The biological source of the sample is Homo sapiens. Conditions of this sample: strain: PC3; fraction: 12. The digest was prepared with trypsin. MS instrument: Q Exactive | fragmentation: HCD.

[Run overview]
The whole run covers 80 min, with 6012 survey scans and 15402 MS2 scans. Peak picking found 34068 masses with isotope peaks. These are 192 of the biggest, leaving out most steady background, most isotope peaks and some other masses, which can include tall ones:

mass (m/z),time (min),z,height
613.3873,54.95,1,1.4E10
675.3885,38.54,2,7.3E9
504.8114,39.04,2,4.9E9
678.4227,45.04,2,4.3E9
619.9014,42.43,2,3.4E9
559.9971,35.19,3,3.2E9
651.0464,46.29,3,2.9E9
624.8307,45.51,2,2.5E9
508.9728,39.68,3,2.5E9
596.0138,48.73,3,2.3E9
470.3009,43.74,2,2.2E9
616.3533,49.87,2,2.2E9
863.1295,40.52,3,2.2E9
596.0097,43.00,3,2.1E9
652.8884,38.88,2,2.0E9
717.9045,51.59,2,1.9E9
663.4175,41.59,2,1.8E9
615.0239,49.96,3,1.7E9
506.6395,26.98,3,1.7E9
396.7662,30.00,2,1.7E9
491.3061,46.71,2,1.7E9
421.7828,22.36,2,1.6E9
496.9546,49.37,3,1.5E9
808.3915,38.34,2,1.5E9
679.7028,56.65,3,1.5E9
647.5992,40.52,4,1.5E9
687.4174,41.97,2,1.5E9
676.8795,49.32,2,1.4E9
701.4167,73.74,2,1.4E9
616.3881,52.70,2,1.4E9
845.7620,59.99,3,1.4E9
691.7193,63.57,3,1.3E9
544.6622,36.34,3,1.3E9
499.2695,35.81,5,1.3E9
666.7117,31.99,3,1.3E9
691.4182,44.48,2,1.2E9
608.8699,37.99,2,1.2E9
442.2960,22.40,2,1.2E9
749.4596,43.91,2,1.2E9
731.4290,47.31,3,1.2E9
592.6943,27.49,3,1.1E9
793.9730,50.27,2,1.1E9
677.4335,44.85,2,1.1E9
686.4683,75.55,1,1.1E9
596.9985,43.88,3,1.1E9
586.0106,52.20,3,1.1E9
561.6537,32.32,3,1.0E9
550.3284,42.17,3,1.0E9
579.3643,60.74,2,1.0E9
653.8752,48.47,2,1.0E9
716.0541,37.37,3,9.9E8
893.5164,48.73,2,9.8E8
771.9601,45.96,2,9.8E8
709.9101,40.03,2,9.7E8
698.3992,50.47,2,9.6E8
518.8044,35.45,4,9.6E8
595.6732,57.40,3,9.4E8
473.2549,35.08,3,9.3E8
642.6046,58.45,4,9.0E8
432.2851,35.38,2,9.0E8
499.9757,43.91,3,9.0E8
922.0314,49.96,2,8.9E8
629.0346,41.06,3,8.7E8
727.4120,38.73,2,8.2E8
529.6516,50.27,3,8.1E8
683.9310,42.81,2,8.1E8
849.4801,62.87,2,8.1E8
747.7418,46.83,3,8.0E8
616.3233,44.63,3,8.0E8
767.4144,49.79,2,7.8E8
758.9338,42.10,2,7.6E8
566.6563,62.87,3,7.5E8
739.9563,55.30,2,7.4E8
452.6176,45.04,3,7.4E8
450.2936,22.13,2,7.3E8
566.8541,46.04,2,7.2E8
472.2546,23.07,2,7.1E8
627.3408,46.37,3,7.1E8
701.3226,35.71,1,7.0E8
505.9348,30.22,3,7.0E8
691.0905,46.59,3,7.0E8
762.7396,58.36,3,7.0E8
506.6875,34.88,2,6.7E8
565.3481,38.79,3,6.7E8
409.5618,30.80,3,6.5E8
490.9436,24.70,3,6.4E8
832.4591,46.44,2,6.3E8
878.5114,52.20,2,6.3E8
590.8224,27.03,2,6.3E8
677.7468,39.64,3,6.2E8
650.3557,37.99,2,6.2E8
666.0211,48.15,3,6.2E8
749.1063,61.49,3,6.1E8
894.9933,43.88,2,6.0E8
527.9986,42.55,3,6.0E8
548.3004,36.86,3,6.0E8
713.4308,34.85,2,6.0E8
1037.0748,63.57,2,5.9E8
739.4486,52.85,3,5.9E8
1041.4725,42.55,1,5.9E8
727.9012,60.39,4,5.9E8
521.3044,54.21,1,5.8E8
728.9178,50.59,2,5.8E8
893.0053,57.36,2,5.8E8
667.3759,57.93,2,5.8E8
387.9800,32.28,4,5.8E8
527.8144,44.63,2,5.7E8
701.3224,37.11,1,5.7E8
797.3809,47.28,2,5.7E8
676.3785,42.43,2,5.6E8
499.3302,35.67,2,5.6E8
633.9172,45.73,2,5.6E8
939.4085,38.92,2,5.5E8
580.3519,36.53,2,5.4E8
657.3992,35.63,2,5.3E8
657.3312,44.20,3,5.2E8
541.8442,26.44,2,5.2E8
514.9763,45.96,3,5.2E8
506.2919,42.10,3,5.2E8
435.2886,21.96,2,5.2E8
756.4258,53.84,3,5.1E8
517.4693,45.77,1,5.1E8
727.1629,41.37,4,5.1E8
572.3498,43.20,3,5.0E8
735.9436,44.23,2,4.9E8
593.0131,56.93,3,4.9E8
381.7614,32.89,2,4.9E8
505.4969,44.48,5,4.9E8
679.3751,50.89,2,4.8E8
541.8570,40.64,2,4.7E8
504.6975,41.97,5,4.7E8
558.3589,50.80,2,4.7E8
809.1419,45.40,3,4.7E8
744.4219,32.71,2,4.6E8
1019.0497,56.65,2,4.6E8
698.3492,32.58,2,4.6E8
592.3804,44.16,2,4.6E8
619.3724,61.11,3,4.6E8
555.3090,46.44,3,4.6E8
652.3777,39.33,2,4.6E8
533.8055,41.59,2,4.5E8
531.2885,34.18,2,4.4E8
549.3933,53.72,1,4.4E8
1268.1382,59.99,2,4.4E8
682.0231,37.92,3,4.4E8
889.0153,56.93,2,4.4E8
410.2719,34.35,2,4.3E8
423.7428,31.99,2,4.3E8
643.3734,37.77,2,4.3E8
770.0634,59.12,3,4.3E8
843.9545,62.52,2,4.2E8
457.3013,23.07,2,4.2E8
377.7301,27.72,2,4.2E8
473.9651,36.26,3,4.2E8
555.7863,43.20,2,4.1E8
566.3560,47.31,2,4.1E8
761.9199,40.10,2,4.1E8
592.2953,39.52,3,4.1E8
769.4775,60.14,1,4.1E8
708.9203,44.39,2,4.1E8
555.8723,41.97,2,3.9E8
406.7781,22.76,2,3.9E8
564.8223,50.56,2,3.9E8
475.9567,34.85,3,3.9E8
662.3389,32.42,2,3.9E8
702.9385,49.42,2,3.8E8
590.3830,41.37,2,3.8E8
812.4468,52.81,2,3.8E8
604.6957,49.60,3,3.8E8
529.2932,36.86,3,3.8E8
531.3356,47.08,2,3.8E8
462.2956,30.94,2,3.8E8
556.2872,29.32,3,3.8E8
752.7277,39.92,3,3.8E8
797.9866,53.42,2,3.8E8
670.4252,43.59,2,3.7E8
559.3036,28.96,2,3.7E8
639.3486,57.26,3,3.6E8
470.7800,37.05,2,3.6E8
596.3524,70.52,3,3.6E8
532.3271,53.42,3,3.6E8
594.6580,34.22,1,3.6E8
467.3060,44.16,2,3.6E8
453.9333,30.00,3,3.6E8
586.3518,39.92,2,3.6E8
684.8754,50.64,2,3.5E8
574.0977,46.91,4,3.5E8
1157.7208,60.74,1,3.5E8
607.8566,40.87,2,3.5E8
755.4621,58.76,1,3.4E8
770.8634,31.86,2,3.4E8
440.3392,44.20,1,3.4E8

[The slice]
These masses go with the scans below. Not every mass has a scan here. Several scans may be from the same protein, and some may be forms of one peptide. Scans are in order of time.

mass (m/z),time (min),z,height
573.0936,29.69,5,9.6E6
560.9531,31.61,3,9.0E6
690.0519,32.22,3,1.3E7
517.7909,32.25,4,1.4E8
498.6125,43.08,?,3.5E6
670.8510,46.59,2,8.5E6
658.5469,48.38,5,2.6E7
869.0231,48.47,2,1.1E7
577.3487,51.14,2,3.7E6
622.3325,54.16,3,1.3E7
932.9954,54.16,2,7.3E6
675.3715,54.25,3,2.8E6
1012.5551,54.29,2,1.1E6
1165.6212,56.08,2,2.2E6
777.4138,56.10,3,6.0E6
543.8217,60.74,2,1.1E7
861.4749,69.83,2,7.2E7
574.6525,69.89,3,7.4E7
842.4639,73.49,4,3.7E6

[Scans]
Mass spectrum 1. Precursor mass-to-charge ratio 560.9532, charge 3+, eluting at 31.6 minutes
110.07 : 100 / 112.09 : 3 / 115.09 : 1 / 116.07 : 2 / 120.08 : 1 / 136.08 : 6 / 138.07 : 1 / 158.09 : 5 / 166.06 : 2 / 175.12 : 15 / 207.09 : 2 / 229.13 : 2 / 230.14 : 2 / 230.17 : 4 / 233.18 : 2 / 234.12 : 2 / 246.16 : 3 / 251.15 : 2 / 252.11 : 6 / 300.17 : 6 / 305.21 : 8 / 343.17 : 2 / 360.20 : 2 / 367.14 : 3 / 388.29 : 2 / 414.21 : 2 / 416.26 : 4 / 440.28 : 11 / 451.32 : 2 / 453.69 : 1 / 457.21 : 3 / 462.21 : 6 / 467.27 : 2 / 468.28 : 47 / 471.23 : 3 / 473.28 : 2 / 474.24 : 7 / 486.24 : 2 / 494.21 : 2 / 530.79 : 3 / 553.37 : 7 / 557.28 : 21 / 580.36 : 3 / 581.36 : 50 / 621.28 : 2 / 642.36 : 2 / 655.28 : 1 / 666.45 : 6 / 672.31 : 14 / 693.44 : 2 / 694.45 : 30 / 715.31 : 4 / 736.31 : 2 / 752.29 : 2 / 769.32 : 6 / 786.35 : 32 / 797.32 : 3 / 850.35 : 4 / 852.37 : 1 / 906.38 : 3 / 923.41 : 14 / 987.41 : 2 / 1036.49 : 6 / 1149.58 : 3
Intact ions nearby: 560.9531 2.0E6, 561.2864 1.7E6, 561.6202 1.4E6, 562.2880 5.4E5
Peptide matches:
* (tmtpro)-YLLHNDM(ox)NNAR [99%]
From: COP9 signalosome complex subunit 8 (COPS8, Q99627)
Assignments:
175.12 → y1
246.16 → y2
360.20 → y3
474.24 → y4
621.28 → y5
736.31 → y6
850.35 → y7
987.41 → y8
494.21 → y8++
468.28 → b1
581.36 → b2
694.45 → b3
416.26 → b4++
473.28 → b5++
530.79 → b6++
158.09 → y1-NH3
229.13 → y2-NH3
343.17 → y3-NH3
457.21 → y4-NH3
557.28 → y5-CH4SO
672.31 → y6-CH4SO
786.35 → y7-CH4SO
923.41 → y8-CH4SO
462.21 → y8-CH4SO++
1036.49 → y9-CH4SO
1149.58 → y10-CH4SO
440.28 → a1
553.37 → a2
666.45 → a3
251.15 → int. LH
252.11 → int. HN
367.14 → int. HND
110.07 → imm(H)
112.09 → imm(R-NH3)
136.08 → imm(Y)
305.21 → whole tag

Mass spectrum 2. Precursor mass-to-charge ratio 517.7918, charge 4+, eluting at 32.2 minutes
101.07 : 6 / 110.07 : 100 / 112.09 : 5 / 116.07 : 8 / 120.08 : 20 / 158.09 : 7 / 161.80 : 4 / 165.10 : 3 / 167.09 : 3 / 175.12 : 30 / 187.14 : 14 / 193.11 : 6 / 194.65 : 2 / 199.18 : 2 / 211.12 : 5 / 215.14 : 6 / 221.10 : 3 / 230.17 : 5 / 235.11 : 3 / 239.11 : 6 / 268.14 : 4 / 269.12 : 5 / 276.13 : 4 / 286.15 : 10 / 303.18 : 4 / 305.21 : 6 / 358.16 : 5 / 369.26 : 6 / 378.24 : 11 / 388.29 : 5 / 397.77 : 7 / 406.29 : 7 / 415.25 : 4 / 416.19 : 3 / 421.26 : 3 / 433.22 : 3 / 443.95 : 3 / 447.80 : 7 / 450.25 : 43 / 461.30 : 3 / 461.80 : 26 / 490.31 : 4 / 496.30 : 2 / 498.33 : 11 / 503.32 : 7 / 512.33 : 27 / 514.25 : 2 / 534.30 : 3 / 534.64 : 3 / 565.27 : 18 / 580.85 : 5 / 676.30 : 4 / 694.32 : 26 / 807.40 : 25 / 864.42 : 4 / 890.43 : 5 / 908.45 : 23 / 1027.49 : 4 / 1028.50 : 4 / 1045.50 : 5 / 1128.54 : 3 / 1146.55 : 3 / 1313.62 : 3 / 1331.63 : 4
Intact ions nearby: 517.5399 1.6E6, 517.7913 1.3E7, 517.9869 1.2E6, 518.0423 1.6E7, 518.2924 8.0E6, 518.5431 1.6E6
Peptide matches:
* (tmtpro)-K(tmtpro)GQTHTLEDFQR [99%]
From: 3-hydroxyacyl-CoA dehydrogenase type-2 (HSD17B10, Q99714)
Assignments:
175.12 → y1
303.18 → y2
450.25 → y3
565.27 → y4
694.32 → y5
807.40 → y6
908.45 → y7
1045.50 → y8
1146.55 → y9
1331.63 → y11
369.26 → b1++
397.77 → b2++
461.80 → b3++
512.33 → b4++
580.85 → b5++
421.26 → b6+++
158.09 → y1-NH3
286.15 → y2-NH3
433.22 → y3-NH3
676.30 → y5-H2O
890.43 → y7-H2O
1027.49 → y8-H2O
514.25 → y8-H2O++
1128.54 → y9-H2O
1313.62 → y11-H2O
503.32 → b4-H2O++
187.14 → int. TL-CO
211.12 → int. TH-CO
215.14 → int. TL
221.10 → int. TH-H2O
239.11 → int. TH
276.13 → int. FQ
358.16 → int. LED
101.07 → imm(Q)
110.07 → imm(H)
112.09 → imm(R-NH3)
120.08 → imm(F)
305.21 → whole tag
1028.50 → y8-H2O M+1

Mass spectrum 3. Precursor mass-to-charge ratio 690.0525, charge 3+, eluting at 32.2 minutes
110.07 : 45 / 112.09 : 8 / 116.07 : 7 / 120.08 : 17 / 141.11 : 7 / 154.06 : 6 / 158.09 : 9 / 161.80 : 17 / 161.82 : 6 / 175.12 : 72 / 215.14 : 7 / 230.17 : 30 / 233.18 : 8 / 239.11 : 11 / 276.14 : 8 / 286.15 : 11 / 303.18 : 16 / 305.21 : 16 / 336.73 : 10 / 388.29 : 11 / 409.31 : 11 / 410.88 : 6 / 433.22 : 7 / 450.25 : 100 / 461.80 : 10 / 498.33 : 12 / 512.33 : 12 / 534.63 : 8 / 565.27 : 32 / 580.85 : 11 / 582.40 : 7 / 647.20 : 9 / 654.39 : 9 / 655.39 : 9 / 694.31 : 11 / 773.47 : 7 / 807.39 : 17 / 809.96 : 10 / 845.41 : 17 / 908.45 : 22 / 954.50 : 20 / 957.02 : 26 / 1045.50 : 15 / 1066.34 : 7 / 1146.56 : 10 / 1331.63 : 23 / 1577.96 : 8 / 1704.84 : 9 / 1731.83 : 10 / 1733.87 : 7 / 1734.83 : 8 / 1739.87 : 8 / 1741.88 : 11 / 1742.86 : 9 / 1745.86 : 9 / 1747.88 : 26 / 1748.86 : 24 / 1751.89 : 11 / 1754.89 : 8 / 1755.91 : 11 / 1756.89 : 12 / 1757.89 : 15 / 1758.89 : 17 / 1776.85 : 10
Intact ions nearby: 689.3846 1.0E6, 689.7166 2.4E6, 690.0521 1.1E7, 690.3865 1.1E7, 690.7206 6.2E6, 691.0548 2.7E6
The same neutral mass as scan 2, in a different charge state and at about the same time. The peaks in common include that scan's y3, y4, y5, y6, y7, y8, y9 and y11.
Peptide matches:
* (tmtpro)-K(tmtpro)GQTHTLEDFQR [99%]
From: 3-hydroxyacyl-CoA dehydrogenase type-2 (HSD17B10, Q99714)
Assignments:
175.12 → y1
303.18 → y2
450.25 → y3
565.27 → y4
694.31 → y5
807.39 → y6
908.45 → y7
1045.50 → y8
1146.56 → y9
1331.63 → y11
461.80 → b3++
512.33 → b4++
580.85 → b5++
809.96 → b9++
158.09 → y1-NH3
286.15 → y2-NH3
433.22 → y3-NH3
215.14 → int. TL
239.11 → int. TH
276.14 → int. FQ
110.07 → imm(H)
112.09 → imm(R-NH3)
120.08 → imm(F)
305.21 → whole tag

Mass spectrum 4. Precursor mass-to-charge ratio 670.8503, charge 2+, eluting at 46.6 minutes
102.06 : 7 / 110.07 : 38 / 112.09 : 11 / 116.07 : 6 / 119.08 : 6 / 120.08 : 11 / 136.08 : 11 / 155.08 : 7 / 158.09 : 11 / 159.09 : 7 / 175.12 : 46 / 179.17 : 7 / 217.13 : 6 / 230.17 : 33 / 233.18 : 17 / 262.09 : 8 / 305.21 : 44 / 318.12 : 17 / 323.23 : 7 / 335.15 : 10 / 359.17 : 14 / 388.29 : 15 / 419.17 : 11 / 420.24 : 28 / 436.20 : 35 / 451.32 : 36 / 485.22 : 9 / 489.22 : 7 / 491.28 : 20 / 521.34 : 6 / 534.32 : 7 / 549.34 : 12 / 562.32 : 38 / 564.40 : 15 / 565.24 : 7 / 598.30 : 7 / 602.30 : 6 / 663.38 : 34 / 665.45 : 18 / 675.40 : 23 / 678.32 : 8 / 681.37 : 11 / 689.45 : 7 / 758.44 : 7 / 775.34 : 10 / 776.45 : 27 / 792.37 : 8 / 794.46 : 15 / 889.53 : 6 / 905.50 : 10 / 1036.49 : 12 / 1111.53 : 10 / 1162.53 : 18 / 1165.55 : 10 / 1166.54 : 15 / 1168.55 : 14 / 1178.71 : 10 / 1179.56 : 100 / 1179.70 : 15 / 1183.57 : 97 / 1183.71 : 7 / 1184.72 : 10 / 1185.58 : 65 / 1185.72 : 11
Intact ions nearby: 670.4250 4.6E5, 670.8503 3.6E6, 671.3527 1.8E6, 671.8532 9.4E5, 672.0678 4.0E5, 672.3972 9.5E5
Peptide matches:
* (tmtpro)-PFNLETC(cam)R [99%]
From: Sorcin (SRI, P30626)
Assignments:
175.12 → y1
335.15 → y2
436.20 → y3
565.24 → y4
678.32 → y5
792.37 → y6
549.34 → b2
663.38 → b3
905.50 → b5
158.09 → y1-NH3
318.12 → y2-NH3
419.17 → y3-NH3
775.34 → y6-NH3
521.34 → a2
102.06 → imm(E)
112.09 → imm(R-NH3)
120.08 → imm(F)
305.21 → whole tag

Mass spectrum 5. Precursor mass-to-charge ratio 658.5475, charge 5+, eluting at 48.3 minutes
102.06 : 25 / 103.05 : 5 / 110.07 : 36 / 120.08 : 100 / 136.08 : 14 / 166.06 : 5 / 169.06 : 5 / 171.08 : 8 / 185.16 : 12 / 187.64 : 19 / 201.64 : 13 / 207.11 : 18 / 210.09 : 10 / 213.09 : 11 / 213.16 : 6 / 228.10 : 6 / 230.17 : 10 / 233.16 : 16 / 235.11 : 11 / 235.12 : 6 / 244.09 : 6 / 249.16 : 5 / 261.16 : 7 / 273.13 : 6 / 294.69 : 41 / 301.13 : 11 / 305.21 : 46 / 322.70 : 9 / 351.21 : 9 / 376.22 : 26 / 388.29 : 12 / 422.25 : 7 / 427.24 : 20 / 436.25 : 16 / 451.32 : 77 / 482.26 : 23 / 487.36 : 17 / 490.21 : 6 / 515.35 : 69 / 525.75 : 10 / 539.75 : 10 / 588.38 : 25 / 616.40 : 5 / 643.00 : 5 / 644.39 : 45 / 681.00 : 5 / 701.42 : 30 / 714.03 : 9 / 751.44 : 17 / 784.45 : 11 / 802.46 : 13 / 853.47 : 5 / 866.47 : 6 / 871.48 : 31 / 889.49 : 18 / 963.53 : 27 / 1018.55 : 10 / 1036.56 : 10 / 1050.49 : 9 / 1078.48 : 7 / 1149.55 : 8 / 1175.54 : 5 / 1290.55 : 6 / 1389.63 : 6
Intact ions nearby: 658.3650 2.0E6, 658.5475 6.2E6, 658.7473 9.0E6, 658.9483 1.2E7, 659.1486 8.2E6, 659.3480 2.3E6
Peptide matches:
* (tmtpro)-PLEGTSFIVDQANRPHC(cam)VPDYHK(tmtpro) [99%]
From: Zyxin (ZYX, Q15942)
Assignments:
451.32 → y1
588.38 → y2
294.69 → y2++
751.44 → y3
376.22 → y3++
866.47 → y4
963.53 → y5
482.26 → y5++
681.00 → y14+++
714.03 → y15+++
515.35 → b2
644.39 → b3
701.42 → b4
802.46 → b5
889.49 → b6
1036.56 → b7
784.45 → b5-H2O
871.48 → b6-H2O
1018.55 → b7-H2O
487.36 → a2
616.40 → a3
185.16 → int. IV-CO
207.11 → int. SF-CO
213.09 → int. PD
213.16 → int. IV
233.16 → int. FI-CO
235.11 → int. SF
235.12 → int. PH
244.09 → int. DQ
261.16 → int. FI
273.13 → int. YH-CO
301.13 → int. YH
102.06 → imm(E)
110.07 → imm(H)
120.08 → imm(F)
136.08 → imm(Y)
305.21 → whole tag

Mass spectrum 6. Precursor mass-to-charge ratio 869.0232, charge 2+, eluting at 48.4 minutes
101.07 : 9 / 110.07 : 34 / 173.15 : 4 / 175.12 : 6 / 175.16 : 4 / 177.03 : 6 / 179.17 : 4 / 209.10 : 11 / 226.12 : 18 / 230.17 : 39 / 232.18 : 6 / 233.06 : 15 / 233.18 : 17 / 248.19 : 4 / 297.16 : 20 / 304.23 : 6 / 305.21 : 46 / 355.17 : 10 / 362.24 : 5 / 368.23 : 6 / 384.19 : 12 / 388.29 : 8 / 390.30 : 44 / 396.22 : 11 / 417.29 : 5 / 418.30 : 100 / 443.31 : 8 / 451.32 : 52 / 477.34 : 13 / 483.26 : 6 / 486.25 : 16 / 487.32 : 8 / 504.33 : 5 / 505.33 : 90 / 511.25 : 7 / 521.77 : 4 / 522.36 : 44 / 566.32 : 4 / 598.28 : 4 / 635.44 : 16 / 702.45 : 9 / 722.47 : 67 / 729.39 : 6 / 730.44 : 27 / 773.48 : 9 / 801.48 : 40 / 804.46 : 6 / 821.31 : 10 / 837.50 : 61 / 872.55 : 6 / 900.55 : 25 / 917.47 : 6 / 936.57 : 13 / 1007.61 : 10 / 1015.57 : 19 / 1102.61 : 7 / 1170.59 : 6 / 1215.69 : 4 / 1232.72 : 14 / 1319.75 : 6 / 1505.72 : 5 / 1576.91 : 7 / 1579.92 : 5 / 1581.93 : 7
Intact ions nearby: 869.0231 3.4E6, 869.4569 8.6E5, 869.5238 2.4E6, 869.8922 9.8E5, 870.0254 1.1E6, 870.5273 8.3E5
Peptide matches:
* (tmtpro)-LSPQAVN(deam)SIAK(tmtpro) [99%]
From: Sorcin (SRI, P30626)
Assignments:
451.32 → y1
522.36 → y2
635.44 → y3
722.47 → y4
837.50 → y5
936.57 → y6
1007.61 → y7
1232.72 → y9
1319.75 → y10
418.30 → b1
505.33 → b2
730.44 → b4
801.48 → b5
900.55 → b6
1015.57 → b7
1102.61 → b8
1215.69 → b9
487.32 → b2-H2O
390.30 → a1
477.34 → a2
702.45 → a4
773.48 → a5
872.55 → a6
226.12 → int. PQ
297.16 → int. PQA
384.19 → int. SPQA
396.22 → int. PQAV
511.25 → int. PQAVN(deam)
598.28 → int. PQAVN(deam)S
101.07 → imm(Q)
305.21 → whole tag

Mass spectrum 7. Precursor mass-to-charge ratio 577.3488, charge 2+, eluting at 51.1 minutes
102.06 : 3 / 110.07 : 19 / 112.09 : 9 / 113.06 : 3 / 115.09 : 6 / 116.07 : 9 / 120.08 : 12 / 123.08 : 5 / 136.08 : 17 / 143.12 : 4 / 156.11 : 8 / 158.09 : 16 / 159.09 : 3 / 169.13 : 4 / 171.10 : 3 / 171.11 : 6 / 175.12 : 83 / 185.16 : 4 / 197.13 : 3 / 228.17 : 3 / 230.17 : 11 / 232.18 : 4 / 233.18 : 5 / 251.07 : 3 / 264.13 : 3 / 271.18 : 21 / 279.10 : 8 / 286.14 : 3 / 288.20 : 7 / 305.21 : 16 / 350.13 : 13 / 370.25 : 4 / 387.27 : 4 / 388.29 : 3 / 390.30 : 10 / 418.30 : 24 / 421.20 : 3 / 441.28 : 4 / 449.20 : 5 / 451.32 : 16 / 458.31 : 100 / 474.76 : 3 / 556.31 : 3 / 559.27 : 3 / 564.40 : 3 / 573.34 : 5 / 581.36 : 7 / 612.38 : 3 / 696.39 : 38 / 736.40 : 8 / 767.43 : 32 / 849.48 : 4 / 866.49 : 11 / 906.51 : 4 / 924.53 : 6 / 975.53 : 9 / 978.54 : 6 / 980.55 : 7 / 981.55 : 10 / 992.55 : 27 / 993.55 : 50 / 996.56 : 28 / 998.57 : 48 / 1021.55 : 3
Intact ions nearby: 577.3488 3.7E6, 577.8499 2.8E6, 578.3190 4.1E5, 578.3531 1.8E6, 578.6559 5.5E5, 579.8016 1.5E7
Peptide matches:
* (tmtpro)-LYDAVLR [99%]
From: ATP-dependent (S)-NAD(P)H-hydrate dehydratase (NAXD, Q8IW45)
Assignments:
175.12 → y1
288.20 → y2
387.27 → y3
458.31 → y4
573.34 → y5
736.40 → y6
418.30 → b1
581.36 → b2
696.39 → b3
767.43 → b4
866.49 → b5
158.09 → y1-NH3
271.18 → y2-NH3
370.25 → y3-NH3
441.28 → y4-NH3
556.31 → y5-NH3
390.30 → a1
143.12 → int. AV-CO
171.11 → int. AV
279.10 → int. YD
286.14 → int. DAV
350.13 → int. YDA
449.20 → int. YDAV
112.09 → imm(R-NH3)
136.08 → imm(Y)
305.21 → whole tag

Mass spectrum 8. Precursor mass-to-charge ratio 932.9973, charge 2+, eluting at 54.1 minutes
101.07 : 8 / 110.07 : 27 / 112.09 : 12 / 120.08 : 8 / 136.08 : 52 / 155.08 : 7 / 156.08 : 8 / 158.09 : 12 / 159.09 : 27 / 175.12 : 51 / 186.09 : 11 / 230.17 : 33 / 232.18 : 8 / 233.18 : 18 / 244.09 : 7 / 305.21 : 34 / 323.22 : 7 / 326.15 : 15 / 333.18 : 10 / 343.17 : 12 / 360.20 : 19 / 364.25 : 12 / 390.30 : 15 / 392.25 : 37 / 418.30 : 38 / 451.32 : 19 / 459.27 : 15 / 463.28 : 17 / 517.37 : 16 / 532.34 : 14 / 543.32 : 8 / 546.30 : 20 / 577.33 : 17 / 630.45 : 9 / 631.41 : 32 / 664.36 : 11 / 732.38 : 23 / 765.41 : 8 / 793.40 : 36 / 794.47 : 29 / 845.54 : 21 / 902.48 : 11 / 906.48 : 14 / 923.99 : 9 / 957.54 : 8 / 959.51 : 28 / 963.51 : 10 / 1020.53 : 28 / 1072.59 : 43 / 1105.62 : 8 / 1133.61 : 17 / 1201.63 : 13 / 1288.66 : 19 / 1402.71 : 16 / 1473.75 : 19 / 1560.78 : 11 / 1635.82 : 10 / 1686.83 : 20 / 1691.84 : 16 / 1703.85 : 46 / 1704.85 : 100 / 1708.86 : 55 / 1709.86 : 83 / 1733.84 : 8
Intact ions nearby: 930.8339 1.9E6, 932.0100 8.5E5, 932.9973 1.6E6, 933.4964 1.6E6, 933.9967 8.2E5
Peptide matches:
* (tmtpro)-SANSELGGIWSVGQR [99%]
From: COP9 signalosome complex subunit 8 (COPS8, Q99627)
Assignments:
175.12 → y1
360.20 → y3
459.27 → y4
546.30 → y5
732.38 → y6
902.48 → y8
959.51 → y9
1072.59 → y10
1201.63 → y11
1288.66 → y12
1402.71 → y13
1473.75 → y14
392.25 → b1
463.28 → b2
577.33 → b3
664.36 → b4
793.40 → b5
906.48 → b6
963.51 → b7
1020.53 → b8
1133.61 → b9
158.09 → y1-NH3
343.17 → y3-NH3
364.25 → a1
765.41 → a5
1105.62 → a9
923.99 → p-H2O++
101.07 → imm(Q)
112.09 → imm(R-NH3)
159.09 → imm(W)
305.21 → whole tag

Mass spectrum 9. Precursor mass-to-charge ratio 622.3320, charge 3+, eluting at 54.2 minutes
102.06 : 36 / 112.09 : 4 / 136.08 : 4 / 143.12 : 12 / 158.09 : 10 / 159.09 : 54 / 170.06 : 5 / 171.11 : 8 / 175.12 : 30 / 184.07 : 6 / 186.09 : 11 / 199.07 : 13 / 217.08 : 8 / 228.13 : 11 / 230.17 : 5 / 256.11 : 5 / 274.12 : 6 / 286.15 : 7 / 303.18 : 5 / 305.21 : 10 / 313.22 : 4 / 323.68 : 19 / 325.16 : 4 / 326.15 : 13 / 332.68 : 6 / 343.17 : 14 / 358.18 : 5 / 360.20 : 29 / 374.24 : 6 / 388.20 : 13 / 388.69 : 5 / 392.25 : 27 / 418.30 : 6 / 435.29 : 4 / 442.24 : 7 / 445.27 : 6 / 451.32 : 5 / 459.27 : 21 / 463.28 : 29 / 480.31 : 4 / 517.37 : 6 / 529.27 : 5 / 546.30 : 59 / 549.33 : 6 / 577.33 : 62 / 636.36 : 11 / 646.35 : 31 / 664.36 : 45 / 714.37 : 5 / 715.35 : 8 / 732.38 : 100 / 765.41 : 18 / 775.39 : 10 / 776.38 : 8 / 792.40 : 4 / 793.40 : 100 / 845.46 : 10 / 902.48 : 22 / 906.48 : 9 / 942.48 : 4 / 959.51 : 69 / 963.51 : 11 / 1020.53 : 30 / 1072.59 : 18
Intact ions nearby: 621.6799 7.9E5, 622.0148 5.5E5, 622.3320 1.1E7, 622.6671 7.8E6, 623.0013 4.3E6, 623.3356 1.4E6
The same neutral mass as scan 8, at another charge and at about the same time. Recurring here: scan 8's y1, y3, y4, y5, y6, y8, y9 and y10.
Peptide matches:
* (tmtpro)-SANSELGGIWSVGQR [99%]
From: COP9 signalosome complex subunit 8 (COPS8, Q99627)
Assignments:
175.12 → y1
303.18 → y2
360.20 → y3
459.27 → y4
546.30 → y5
732.38 → y6
845.46 → y7
902.48 → y8
959.51 → y9
1072.59 → y10
392.25 → b1
463.28 → b2
577.33 → b3
664.36 → b4
793.40 → b5
906.48 → b6
963.51 → b7
1020.53 → b8
158.09 → y1-NH3
286.15 → y2-NH3
343.17 → y3-NH3
442.24 → y4-NH3
529.27 → y5-NH3
714.37 → y6-H2O
715.35 → y6-NH3
358.18 → y6-NH3++
942.48 → y9-NH3
445.27 → b2-H2O
646.35 → b4-H2O
775.39 → b5-H2O
776.38 → b5-NH3
435.29 → a2
549.33 → a3
636.36 → a4
765.41 → a5
143.12 → int. LG-CO
171.11 → int. LG
186.09 → int. AN
199.07 → int. SE-H2O
217.08 → int. SE
228.13 → int. LGG
256.11 → int. WS-H2O
274.12 → int. WS
102.06 → imm(E)
112.09 → imm(R-NH3)
159.09 → imm(W)
305.21 → whole tag

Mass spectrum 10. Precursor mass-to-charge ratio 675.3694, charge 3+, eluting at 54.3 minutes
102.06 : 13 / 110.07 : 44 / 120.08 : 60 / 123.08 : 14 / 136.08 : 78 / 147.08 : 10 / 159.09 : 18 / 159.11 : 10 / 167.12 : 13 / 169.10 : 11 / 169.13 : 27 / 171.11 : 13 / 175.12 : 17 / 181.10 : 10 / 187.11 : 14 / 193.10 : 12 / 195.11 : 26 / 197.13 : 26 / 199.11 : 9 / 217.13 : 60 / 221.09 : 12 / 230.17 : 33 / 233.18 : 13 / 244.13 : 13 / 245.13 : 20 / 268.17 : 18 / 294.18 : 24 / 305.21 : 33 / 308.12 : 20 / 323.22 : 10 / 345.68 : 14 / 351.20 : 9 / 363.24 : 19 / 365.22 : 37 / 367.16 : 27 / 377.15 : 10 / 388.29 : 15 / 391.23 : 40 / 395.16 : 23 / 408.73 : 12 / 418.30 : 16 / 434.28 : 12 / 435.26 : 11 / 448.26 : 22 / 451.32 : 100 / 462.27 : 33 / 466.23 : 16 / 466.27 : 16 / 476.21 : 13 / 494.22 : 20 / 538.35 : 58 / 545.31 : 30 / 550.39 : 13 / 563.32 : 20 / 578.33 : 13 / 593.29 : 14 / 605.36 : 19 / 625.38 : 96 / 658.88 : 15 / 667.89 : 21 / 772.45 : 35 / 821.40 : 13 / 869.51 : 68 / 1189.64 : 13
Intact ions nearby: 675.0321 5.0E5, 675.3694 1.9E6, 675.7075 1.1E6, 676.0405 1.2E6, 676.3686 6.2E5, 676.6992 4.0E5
Peptide matches:
* VSSGYVPPPVATPFSSK(tmtpro) [99%]
From: Zyxin (ZYX, Q15942)
Assignments:
451.32 → y1
538.35 → y2
625.38 → y3
772.45 → y4
869.51 → y5
435.26 → y5++
667.89 → y10++
187.11 → b2
494.22 → b5
593.29 → b6
658.88 → y10-H2O++
169.10 → b2-H2O
476.21 → b5-H2O
159.11 → a2
466.23 → a5
268.17 → int. PVA
294.18 → int. VPP
308.12 → int. SGY
365.22 → int. PPVA
391.23 → int. VPPP
395.16 → int. SSGY
462.27 → int. PPPVA
466.27 → int. PPVAT
563.32 → int. PPPVAT
120.08 → imm(F)
136.08 → imm(Y)
305.21 → whole tag

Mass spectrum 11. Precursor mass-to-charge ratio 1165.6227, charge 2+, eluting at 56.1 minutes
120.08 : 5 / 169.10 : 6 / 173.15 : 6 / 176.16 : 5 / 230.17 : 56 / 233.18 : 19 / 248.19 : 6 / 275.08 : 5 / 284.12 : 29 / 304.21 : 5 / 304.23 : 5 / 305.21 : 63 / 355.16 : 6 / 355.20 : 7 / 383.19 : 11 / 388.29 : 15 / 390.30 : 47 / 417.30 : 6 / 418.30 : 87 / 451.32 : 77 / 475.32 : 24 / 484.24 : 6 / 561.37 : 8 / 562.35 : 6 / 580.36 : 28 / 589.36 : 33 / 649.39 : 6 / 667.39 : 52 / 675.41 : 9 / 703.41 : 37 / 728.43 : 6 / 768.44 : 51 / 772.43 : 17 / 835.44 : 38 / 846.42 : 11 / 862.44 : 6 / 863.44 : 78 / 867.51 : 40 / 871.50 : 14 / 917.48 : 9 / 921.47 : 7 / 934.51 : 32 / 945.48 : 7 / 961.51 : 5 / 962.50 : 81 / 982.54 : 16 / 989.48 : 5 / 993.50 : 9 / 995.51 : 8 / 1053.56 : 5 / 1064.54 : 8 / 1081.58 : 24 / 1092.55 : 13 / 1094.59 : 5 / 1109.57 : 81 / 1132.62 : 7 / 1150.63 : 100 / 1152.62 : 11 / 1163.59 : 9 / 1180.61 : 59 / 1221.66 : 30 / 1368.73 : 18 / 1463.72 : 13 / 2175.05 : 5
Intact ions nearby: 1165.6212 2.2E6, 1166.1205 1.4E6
Peptide matches:
* (tmtpro)-LGNNC(cam)VFAPADVTSEK(tmtpro) [99%]
From: 3-hydroxyacyl-CoA dehydrogenase type-2 (HSD17B10, Q99714)
Assignments:
451.32 → y1
580.36 → y2
667.39 → y3
768.44 → y4
867.51 → y5
982.54 → y6
1150.63 → y8
1221.66 → y9
1368.73 → y10
418.30 → b1
475.32 → b2
589.36 → b3
703.41 → b4
863.44 → b5
962.50 → b6
1109.57 → b7
1180.61 → b8
1463.72 → b11
562.35 → y2-H2O
649.39 → y3-H2O
1132.62 → y8-H2O
862.44 → y13-H2O++
846.42 → b5-NH3
945.48 → b6-NH3
1092.55 → b7-NH3
1163.59 → b8-NH3
390.30 → a1
561.37 → a3
675.41 → a4
835.44 → a5
934.51 → a6
1081.58 → a7
1152.62 → a8
169.10 → int. AP
275.08 → int. NC(cam)
284.12 → int. PAD
355.16 → int. APAD
383.19 → int. PADV
484.24 → int. PADVT
120.08 → imm(F)
305.21 → whole tag

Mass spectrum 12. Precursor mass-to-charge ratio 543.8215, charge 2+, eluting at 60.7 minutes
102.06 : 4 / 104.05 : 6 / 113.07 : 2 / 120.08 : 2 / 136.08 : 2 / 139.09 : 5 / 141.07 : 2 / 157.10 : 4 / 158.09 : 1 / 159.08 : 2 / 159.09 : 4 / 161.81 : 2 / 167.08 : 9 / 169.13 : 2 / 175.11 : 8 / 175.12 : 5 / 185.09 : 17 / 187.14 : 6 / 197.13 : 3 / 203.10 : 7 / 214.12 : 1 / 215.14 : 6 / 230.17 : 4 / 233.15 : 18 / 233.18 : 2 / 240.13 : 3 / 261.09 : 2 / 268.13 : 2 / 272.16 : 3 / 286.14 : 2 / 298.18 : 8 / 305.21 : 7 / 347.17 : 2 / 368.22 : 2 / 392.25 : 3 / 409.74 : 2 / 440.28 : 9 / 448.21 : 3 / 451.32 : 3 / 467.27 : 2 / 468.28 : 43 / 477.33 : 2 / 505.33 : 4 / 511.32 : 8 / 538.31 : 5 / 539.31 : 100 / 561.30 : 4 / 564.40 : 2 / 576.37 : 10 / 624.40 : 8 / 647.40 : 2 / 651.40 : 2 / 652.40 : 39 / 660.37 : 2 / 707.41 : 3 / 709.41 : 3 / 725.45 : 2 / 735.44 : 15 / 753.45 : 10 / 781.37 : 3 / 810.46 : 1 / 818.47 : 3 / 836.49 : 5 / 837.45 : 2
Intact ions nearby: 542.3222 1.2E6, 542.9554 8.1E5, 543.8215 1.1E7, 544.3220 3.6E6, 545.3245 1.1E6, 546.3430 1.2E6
Peptide matches:
* (tmtpro)-YALTTTL [90%]
From: MYG1 exonuclease (MYG1, Q9HB07)
Assignments:
233.15 → y2
468.28 → b1
539.31 → b2
652.40 → b3
753.45 → b4
215.14 → y2-H2O
735.44 → b4-H2O
836.49 → b5-H2O
440.28 → a1
511.32 → a2
624.40 → a3
725.45 → a4
175.11 → int. TT-CO
185.09 → int. TT-H2O
203.10 → int. TT
136.08 → imm(Y)
305.21 → whole tag

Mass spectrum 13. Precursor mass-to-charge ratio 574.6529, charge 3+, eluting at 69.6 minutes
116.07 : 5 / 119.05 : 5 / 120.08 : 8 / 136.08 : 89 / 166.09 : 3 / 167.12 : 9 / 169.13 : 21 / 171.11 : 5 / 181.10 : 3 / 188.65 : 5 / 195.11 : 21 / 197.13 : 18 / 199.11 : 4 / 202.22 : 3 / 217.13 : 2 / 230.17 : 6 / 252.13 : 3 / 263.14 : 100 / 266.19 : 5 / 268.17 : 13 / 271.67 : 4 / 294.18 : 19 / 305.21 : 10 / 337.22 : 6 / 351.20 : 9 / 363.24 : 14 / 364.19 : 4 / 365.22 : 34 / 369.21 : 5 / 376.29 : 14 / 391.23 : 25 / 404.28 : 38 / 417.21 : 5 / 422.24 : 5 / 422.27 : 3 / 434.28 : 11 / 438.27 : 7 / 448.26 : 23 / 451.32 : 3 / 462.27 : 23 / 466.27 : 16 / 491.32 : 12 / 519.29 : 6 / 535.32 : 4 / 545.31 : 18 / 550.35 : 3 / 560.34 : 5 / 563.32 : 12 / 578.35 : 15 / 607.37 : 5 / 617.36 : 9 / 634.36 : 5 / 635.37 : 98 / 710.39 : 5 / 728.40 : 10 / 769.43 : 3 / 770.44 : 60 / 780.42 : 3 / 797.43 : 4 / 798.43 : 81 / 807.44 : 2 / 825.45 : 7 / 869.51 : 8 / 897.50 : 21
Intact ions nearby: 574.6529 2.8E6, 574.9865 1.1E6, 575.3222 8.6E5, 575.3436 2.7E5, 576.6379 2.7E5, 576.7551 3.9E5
Peptide matches:
* (tmtpro)-VSSGYVPPPVATPF [99%]
From: Zyxin (ZYX, Q15942)
Assignments:
166.09 → y1
263.14 → y2
364.19 → y3
728.40 → y7
825.45 → y8
404.28 → b1
491.32 → b2
578.35 → b3
635.37 → b4
798.43 → b5
897.50 → b6
417.21 → y4-H2O
710.39 → y7-H2O
807.44 → y8-H2O
560.34 → b3-H2O
617.36 → b4-H2O
780.42 → b5-H2O
376.29 → a1
550.35 → a3
607.37 → a4
770.44 → a5
869.51 → a6
167.12 → int. PP-CO
169.13 → int. VP-CO
171.11 → int. VA
181.10 → int. TP-H2O
195.11 → int. PP
197.13 → int. VP
199.11 → int. TP
268.17 → int. PVA
294.18 → int. VPP
365.22 → int. PPVA
369.21 → int. PVAT
391.23 → int. VPPP
462.27 → int. PPPVA
466.27 → int. PPVAT
563.32 → int. PPPVAT
120.08 → imm(F)
136.08 → imm(Y)
305.21 → whole tag

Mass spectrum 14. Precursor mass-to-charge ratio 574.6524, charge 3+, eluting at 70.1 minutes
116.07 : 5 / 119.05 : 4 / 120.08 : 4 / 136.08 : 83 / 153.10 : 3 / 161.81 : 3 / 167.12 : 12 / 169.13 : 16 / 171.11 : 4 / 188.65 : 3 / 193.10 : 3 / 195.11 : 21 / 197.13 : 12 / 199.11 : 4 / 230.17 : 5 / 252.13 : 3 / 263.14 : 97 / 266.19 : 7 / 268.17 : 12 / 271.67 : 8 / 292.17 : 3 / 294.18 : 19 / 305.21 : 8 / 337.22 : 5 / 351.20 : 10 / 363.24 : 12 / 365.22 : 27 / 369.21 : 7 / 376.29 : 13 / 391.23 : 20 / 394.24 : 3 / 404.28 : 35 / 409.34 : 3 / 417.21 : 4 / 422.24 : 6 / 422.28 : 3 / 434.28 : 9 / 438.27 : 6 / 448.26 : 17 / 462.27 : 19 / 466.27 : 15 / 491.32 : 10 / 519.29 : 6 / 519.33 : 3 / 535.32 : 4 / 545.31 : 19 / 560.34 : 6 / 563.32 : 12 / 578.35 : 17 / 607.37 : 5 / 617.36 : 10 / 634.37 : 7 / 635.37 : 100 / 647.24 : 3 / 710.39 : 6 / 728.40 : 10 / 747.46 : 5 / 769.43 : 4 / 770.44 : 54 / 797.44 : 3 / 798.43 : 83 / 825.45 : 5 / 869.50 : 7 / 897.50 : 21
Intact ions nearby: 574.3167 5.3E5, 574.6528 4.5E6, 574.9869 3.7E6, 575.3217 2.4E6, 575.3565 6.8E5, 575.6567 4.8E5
Same precursor as scan 13. Shared peaks include scan 13's b2, b3, b4, b5, b6, y2, y7 and y8.
Peptide matches:
* (tmtpro)-VSSGYVPPPVATPF [99%]
From: Zyxin (ZYX, Q15942)
Assignments:
263.14 → y2
728.40 → y7
825.45 → y8
404.28 → b1
491.32 → b2
578.35 → b3
635.37 → b4
798.43 → b5
897.50 → b6
417.21 → y4-H2O
710.39 → y7-H2O
560.34 → b3-H2O
617.36 → b4-H2O
376.29 → a1
607.37 → a4
770.44 → a5
869.50 → a6
167.12 → int. PP-CO
169.13 → int. VP-CO
171.11 → int. VA
195.11 → int. PP
197.13 → int. VP
199.11 → int. TP
268.17 → int. PVA
292.17 → int. PPP
294.18 → int. VPP
365.22 → int. PPVA
369.21 → int. PVAT
391.23 → int. VPPP
462.27 → int. PPPVA
466.27 → int. PPVAT
563.32 → int. PPPVAT
120.08 → imm(F)
136.08 → imm(Y)
305.21 → whole tag

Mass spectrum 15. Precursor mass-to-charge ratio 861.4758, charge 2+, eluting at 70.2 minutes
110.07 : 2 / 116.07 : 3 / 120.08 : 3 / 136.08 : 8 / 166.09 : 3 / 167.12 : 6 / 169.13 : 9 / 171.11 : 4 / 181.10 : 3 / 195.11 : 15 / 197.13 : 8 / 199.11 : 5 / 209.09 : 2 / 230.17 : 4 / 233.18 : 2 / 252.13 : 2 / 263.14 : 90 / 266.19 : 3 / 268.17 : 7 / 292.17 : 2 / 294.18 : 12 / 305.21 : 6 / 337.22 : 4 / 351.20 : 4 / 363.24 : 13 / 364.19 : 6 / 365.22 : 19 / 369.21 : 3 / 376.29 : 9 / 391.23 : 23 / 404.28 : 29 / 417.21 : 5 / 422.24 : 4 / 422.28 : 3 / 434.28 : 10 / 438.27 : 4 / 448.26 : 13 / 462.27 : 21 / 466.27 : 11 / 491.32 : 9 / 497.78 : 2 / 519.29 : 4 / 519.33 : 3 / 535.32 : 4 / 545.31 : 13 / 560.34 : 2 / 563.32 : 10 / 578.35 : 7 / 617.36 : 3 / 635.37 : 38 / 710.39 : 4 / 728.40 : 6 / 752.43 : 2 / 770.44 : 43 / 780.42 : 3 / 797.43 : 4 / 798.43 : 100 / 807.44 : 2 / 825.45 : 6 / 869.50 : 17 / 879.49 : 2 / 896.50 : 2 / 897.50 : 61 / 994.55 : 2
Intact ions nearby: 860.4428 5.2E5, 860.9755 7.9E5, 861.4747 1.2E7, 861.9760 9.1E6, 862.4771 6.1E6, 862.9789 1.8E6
Same neutral mass as scan 13, in a different charge state. The peaks in common include scan 13's b4, b5, b6, y1, y2, y3, y7 and y8.
Peptide matches:
* (tmtpro)-VSSGYVPPPVATPF [99%]
From: Zyxin (ZYX, Q15942)
Assignments:
166.09 → y1
263.14 → y2
364.19 → y3
728.40 → y7
825.45 → y8
404.28 → b1
491.32 → b2
578.35 → b3
635.37 → b4
798.43 → b5
897.50 → b6
994.55 → b7
417.21 → y4-H2O
710.39 → y7-H2O
807.44 → y8-H2O
560.34 → b3-H2O
617.36 → b4-H2O
780.42 → b5-H2O
879.49 → b6-H2O
376.29 → a1
770.44 → a5
869.50 → a6
167.12 → int. PP-CO
169.13 → int. VP-CO
171.11 → int. VA
181.10 → int. TP-H2O
195.11 → int. PP
197.13 → int. VP
199.11 → int. TP
268.17 → int. PVA
292.17 → int. PPP
294.18 → int. VPP
365.22 → int. PPVA
369.21 → int. PVAT
391.23 → int. VPPP
462.27 → int. PPPVA
466.27 → int. PPVAT
563.32 → int. PPPVAT
120.08 → imm(F)
136.08 → imm(Y)
305.21 → whole tag

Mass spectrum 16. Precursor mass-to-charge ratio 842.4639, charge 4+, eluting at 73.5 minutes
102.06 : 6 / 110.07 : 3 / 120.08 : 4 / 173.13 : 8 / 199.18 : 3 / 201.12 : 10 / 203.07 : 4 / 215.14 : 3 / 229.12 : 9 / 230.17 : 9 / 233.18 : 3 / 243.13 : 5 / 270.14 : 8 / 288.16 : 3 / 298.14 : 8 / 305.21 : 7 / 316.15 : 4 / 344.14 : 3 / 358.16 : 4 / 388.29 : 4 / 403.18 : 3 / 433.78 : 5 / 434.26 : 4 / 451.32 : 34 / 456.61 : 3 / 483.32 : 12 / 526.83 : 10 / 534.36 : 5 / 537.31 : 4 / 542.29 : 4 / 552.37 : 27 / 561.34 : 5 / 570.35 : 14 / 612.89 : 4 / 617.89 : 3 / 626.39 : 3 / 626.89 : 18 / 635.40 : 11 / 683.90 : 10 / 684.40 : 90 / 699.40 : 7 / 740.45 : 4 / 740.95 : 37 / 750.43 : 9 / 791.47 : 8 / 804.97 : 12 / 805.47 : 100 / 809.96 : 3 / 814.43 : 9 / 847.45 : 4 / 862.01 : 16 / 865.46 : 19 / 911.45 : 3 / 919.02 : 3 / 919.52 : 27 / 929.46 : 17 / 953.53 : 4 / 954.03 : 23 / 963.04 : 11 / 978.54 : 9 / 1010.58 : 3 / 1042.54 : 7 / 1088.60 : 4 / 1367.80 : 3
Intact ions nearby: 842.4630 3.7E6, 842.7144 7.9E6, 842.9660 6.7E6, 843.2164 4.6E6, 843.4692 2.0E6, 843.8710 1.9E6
Peptide matches:
* (tmtpro)-EK(tmtpro)VSSIDLEIDSLSSLLDDM(ox)TK(tmtpro) [99%]
From: Zyxin (ZYX, Q15942)
Assignments:
451.32 → y1
552.37 → y2
699.40 → y3
814.43 → y4
929.46 → y5
1042.54 → y6
978.54 → y21+++
434.26 → b1
433.78 → b2++
483.32 → b3++
526.83 → b4++
570.35 → b5++
626.89 → b6++
1367.80 → b7
684.40 → b7++
740.95 → b8++
805.47 → b9++
862.01 → b10++
919.52 → b11++
963.04 → b12++
534.36 → y2-H2O
635.40 → y3-CH4SO
750.43 → y4-CH4SO
865.46 → y5-CH4SO
911.45 → y5-H2O
561.34 → b5-H2O++
617.89 → b6-H2O++
954.03 → b12-H2O++
1010.58 → b13-H2O++
173.13 → int. SI-CO
201.12 → int. SI
203.07 → int. DS
215.14 → int. LE-CO
229.12 → int. ID
243.13 → int. LE
270.14 → int. SSI-H2O
288.16 → int. SSI
298.14 → int. SID-H2O
316.15 → int. SID
344.14 → int. LDD
358.16 → int. DLE
403.18 → int. SSID
102.06 → imm(E)
305.21 → whole tag

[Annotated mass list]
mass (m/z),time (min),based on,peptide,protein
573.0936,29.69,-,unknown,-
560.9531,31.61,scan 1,(tmtpro)-YLLHNDM(ox)NNAR,COPS8
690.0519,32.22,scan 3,(tmtpro)-K(tmtpro)GQTHTLEDFQR,HSD17B10
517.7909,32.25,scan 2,(tmtpro)-K(tmtpro)GQTHTLEDFQR,HSD17B10
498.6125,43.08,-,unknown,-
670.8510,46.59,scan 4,(tmtpro)-PFNLETC(cam)R,SRI
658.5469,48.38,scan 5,(tmtpro)-PLEGTSFIVDQANRPHC(cam)VPDYHK(tmtpro),ZYX
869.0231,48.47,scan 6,(tmtpro)-LSPQAVN(deam)SIAK(tmtpro),SRI
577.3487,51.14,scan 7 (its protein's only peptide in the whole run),(tmtpro)-LYDAVLR,NAXD (rests on one peptide)
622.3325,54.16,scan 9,(tmtpro)-SANSELGGIWSVGQR,COPS8
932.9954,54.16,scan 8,(tmtpro)-SANSELGGIWSVGQR,COPS8
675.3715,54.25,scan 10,VSSGYVPPPVATPFSSK(tmtpro),ZYX
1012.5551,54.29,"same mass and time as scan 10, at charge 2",VSSGYVPPPVATPFSSK(tmtpro),ZYX
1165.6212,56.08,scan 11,(tmtpro)-LGNNC(cam)VFAPADVTSEK(tmtpro),HSD17B10
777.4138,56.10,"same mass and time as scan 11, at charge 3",(tmtpro)-LGNNC(cam)VFAPADVTSEK(tmtpro),HSD17B10
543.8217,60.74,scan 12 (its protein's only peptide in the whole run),(tmtpro)-YALTTTL,MYG1 (rests on one peptide)
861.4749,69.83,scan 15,(tmtpro)-VSSGYVPPPVATPF,ZYX
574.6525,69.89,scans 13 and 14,(tmtpro)-VSSGYVPPPVATPF,ZYX
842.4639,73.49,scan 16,(tmtpro)-EK(tmtpro)VSSIDLEIDSLSSLLDDM(ox)TK(tmtpro),ZYX

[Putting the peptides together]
- Scans 1, 8 and 9: 2 peptides of COP9 signalosome complex subunit 8 (COPS8, Q99627). These scans cover residues 44-54 and 66-80 of its 209 residues.
- Scans 2, 3 and 11: 2 peptides of 3-hydroxyacyl-CoA dehydrogenase type-2 (HSD17B10, Q99714). These scans cover residues 54-69 and 105-116 of its 261 residues.
- Scans 4 and 6: 2 peptides of Sorcin (SRI, P30626). These scans cover residues 69-76 and 136-146 of its 198 residues.
- Scans 5, 10, 13, 14, 15 and 16: 4 peptides of Zyxin (ZYX, Q15942). These scans cover residues 139-160, 168-184 and 476-498 of its 572 residues.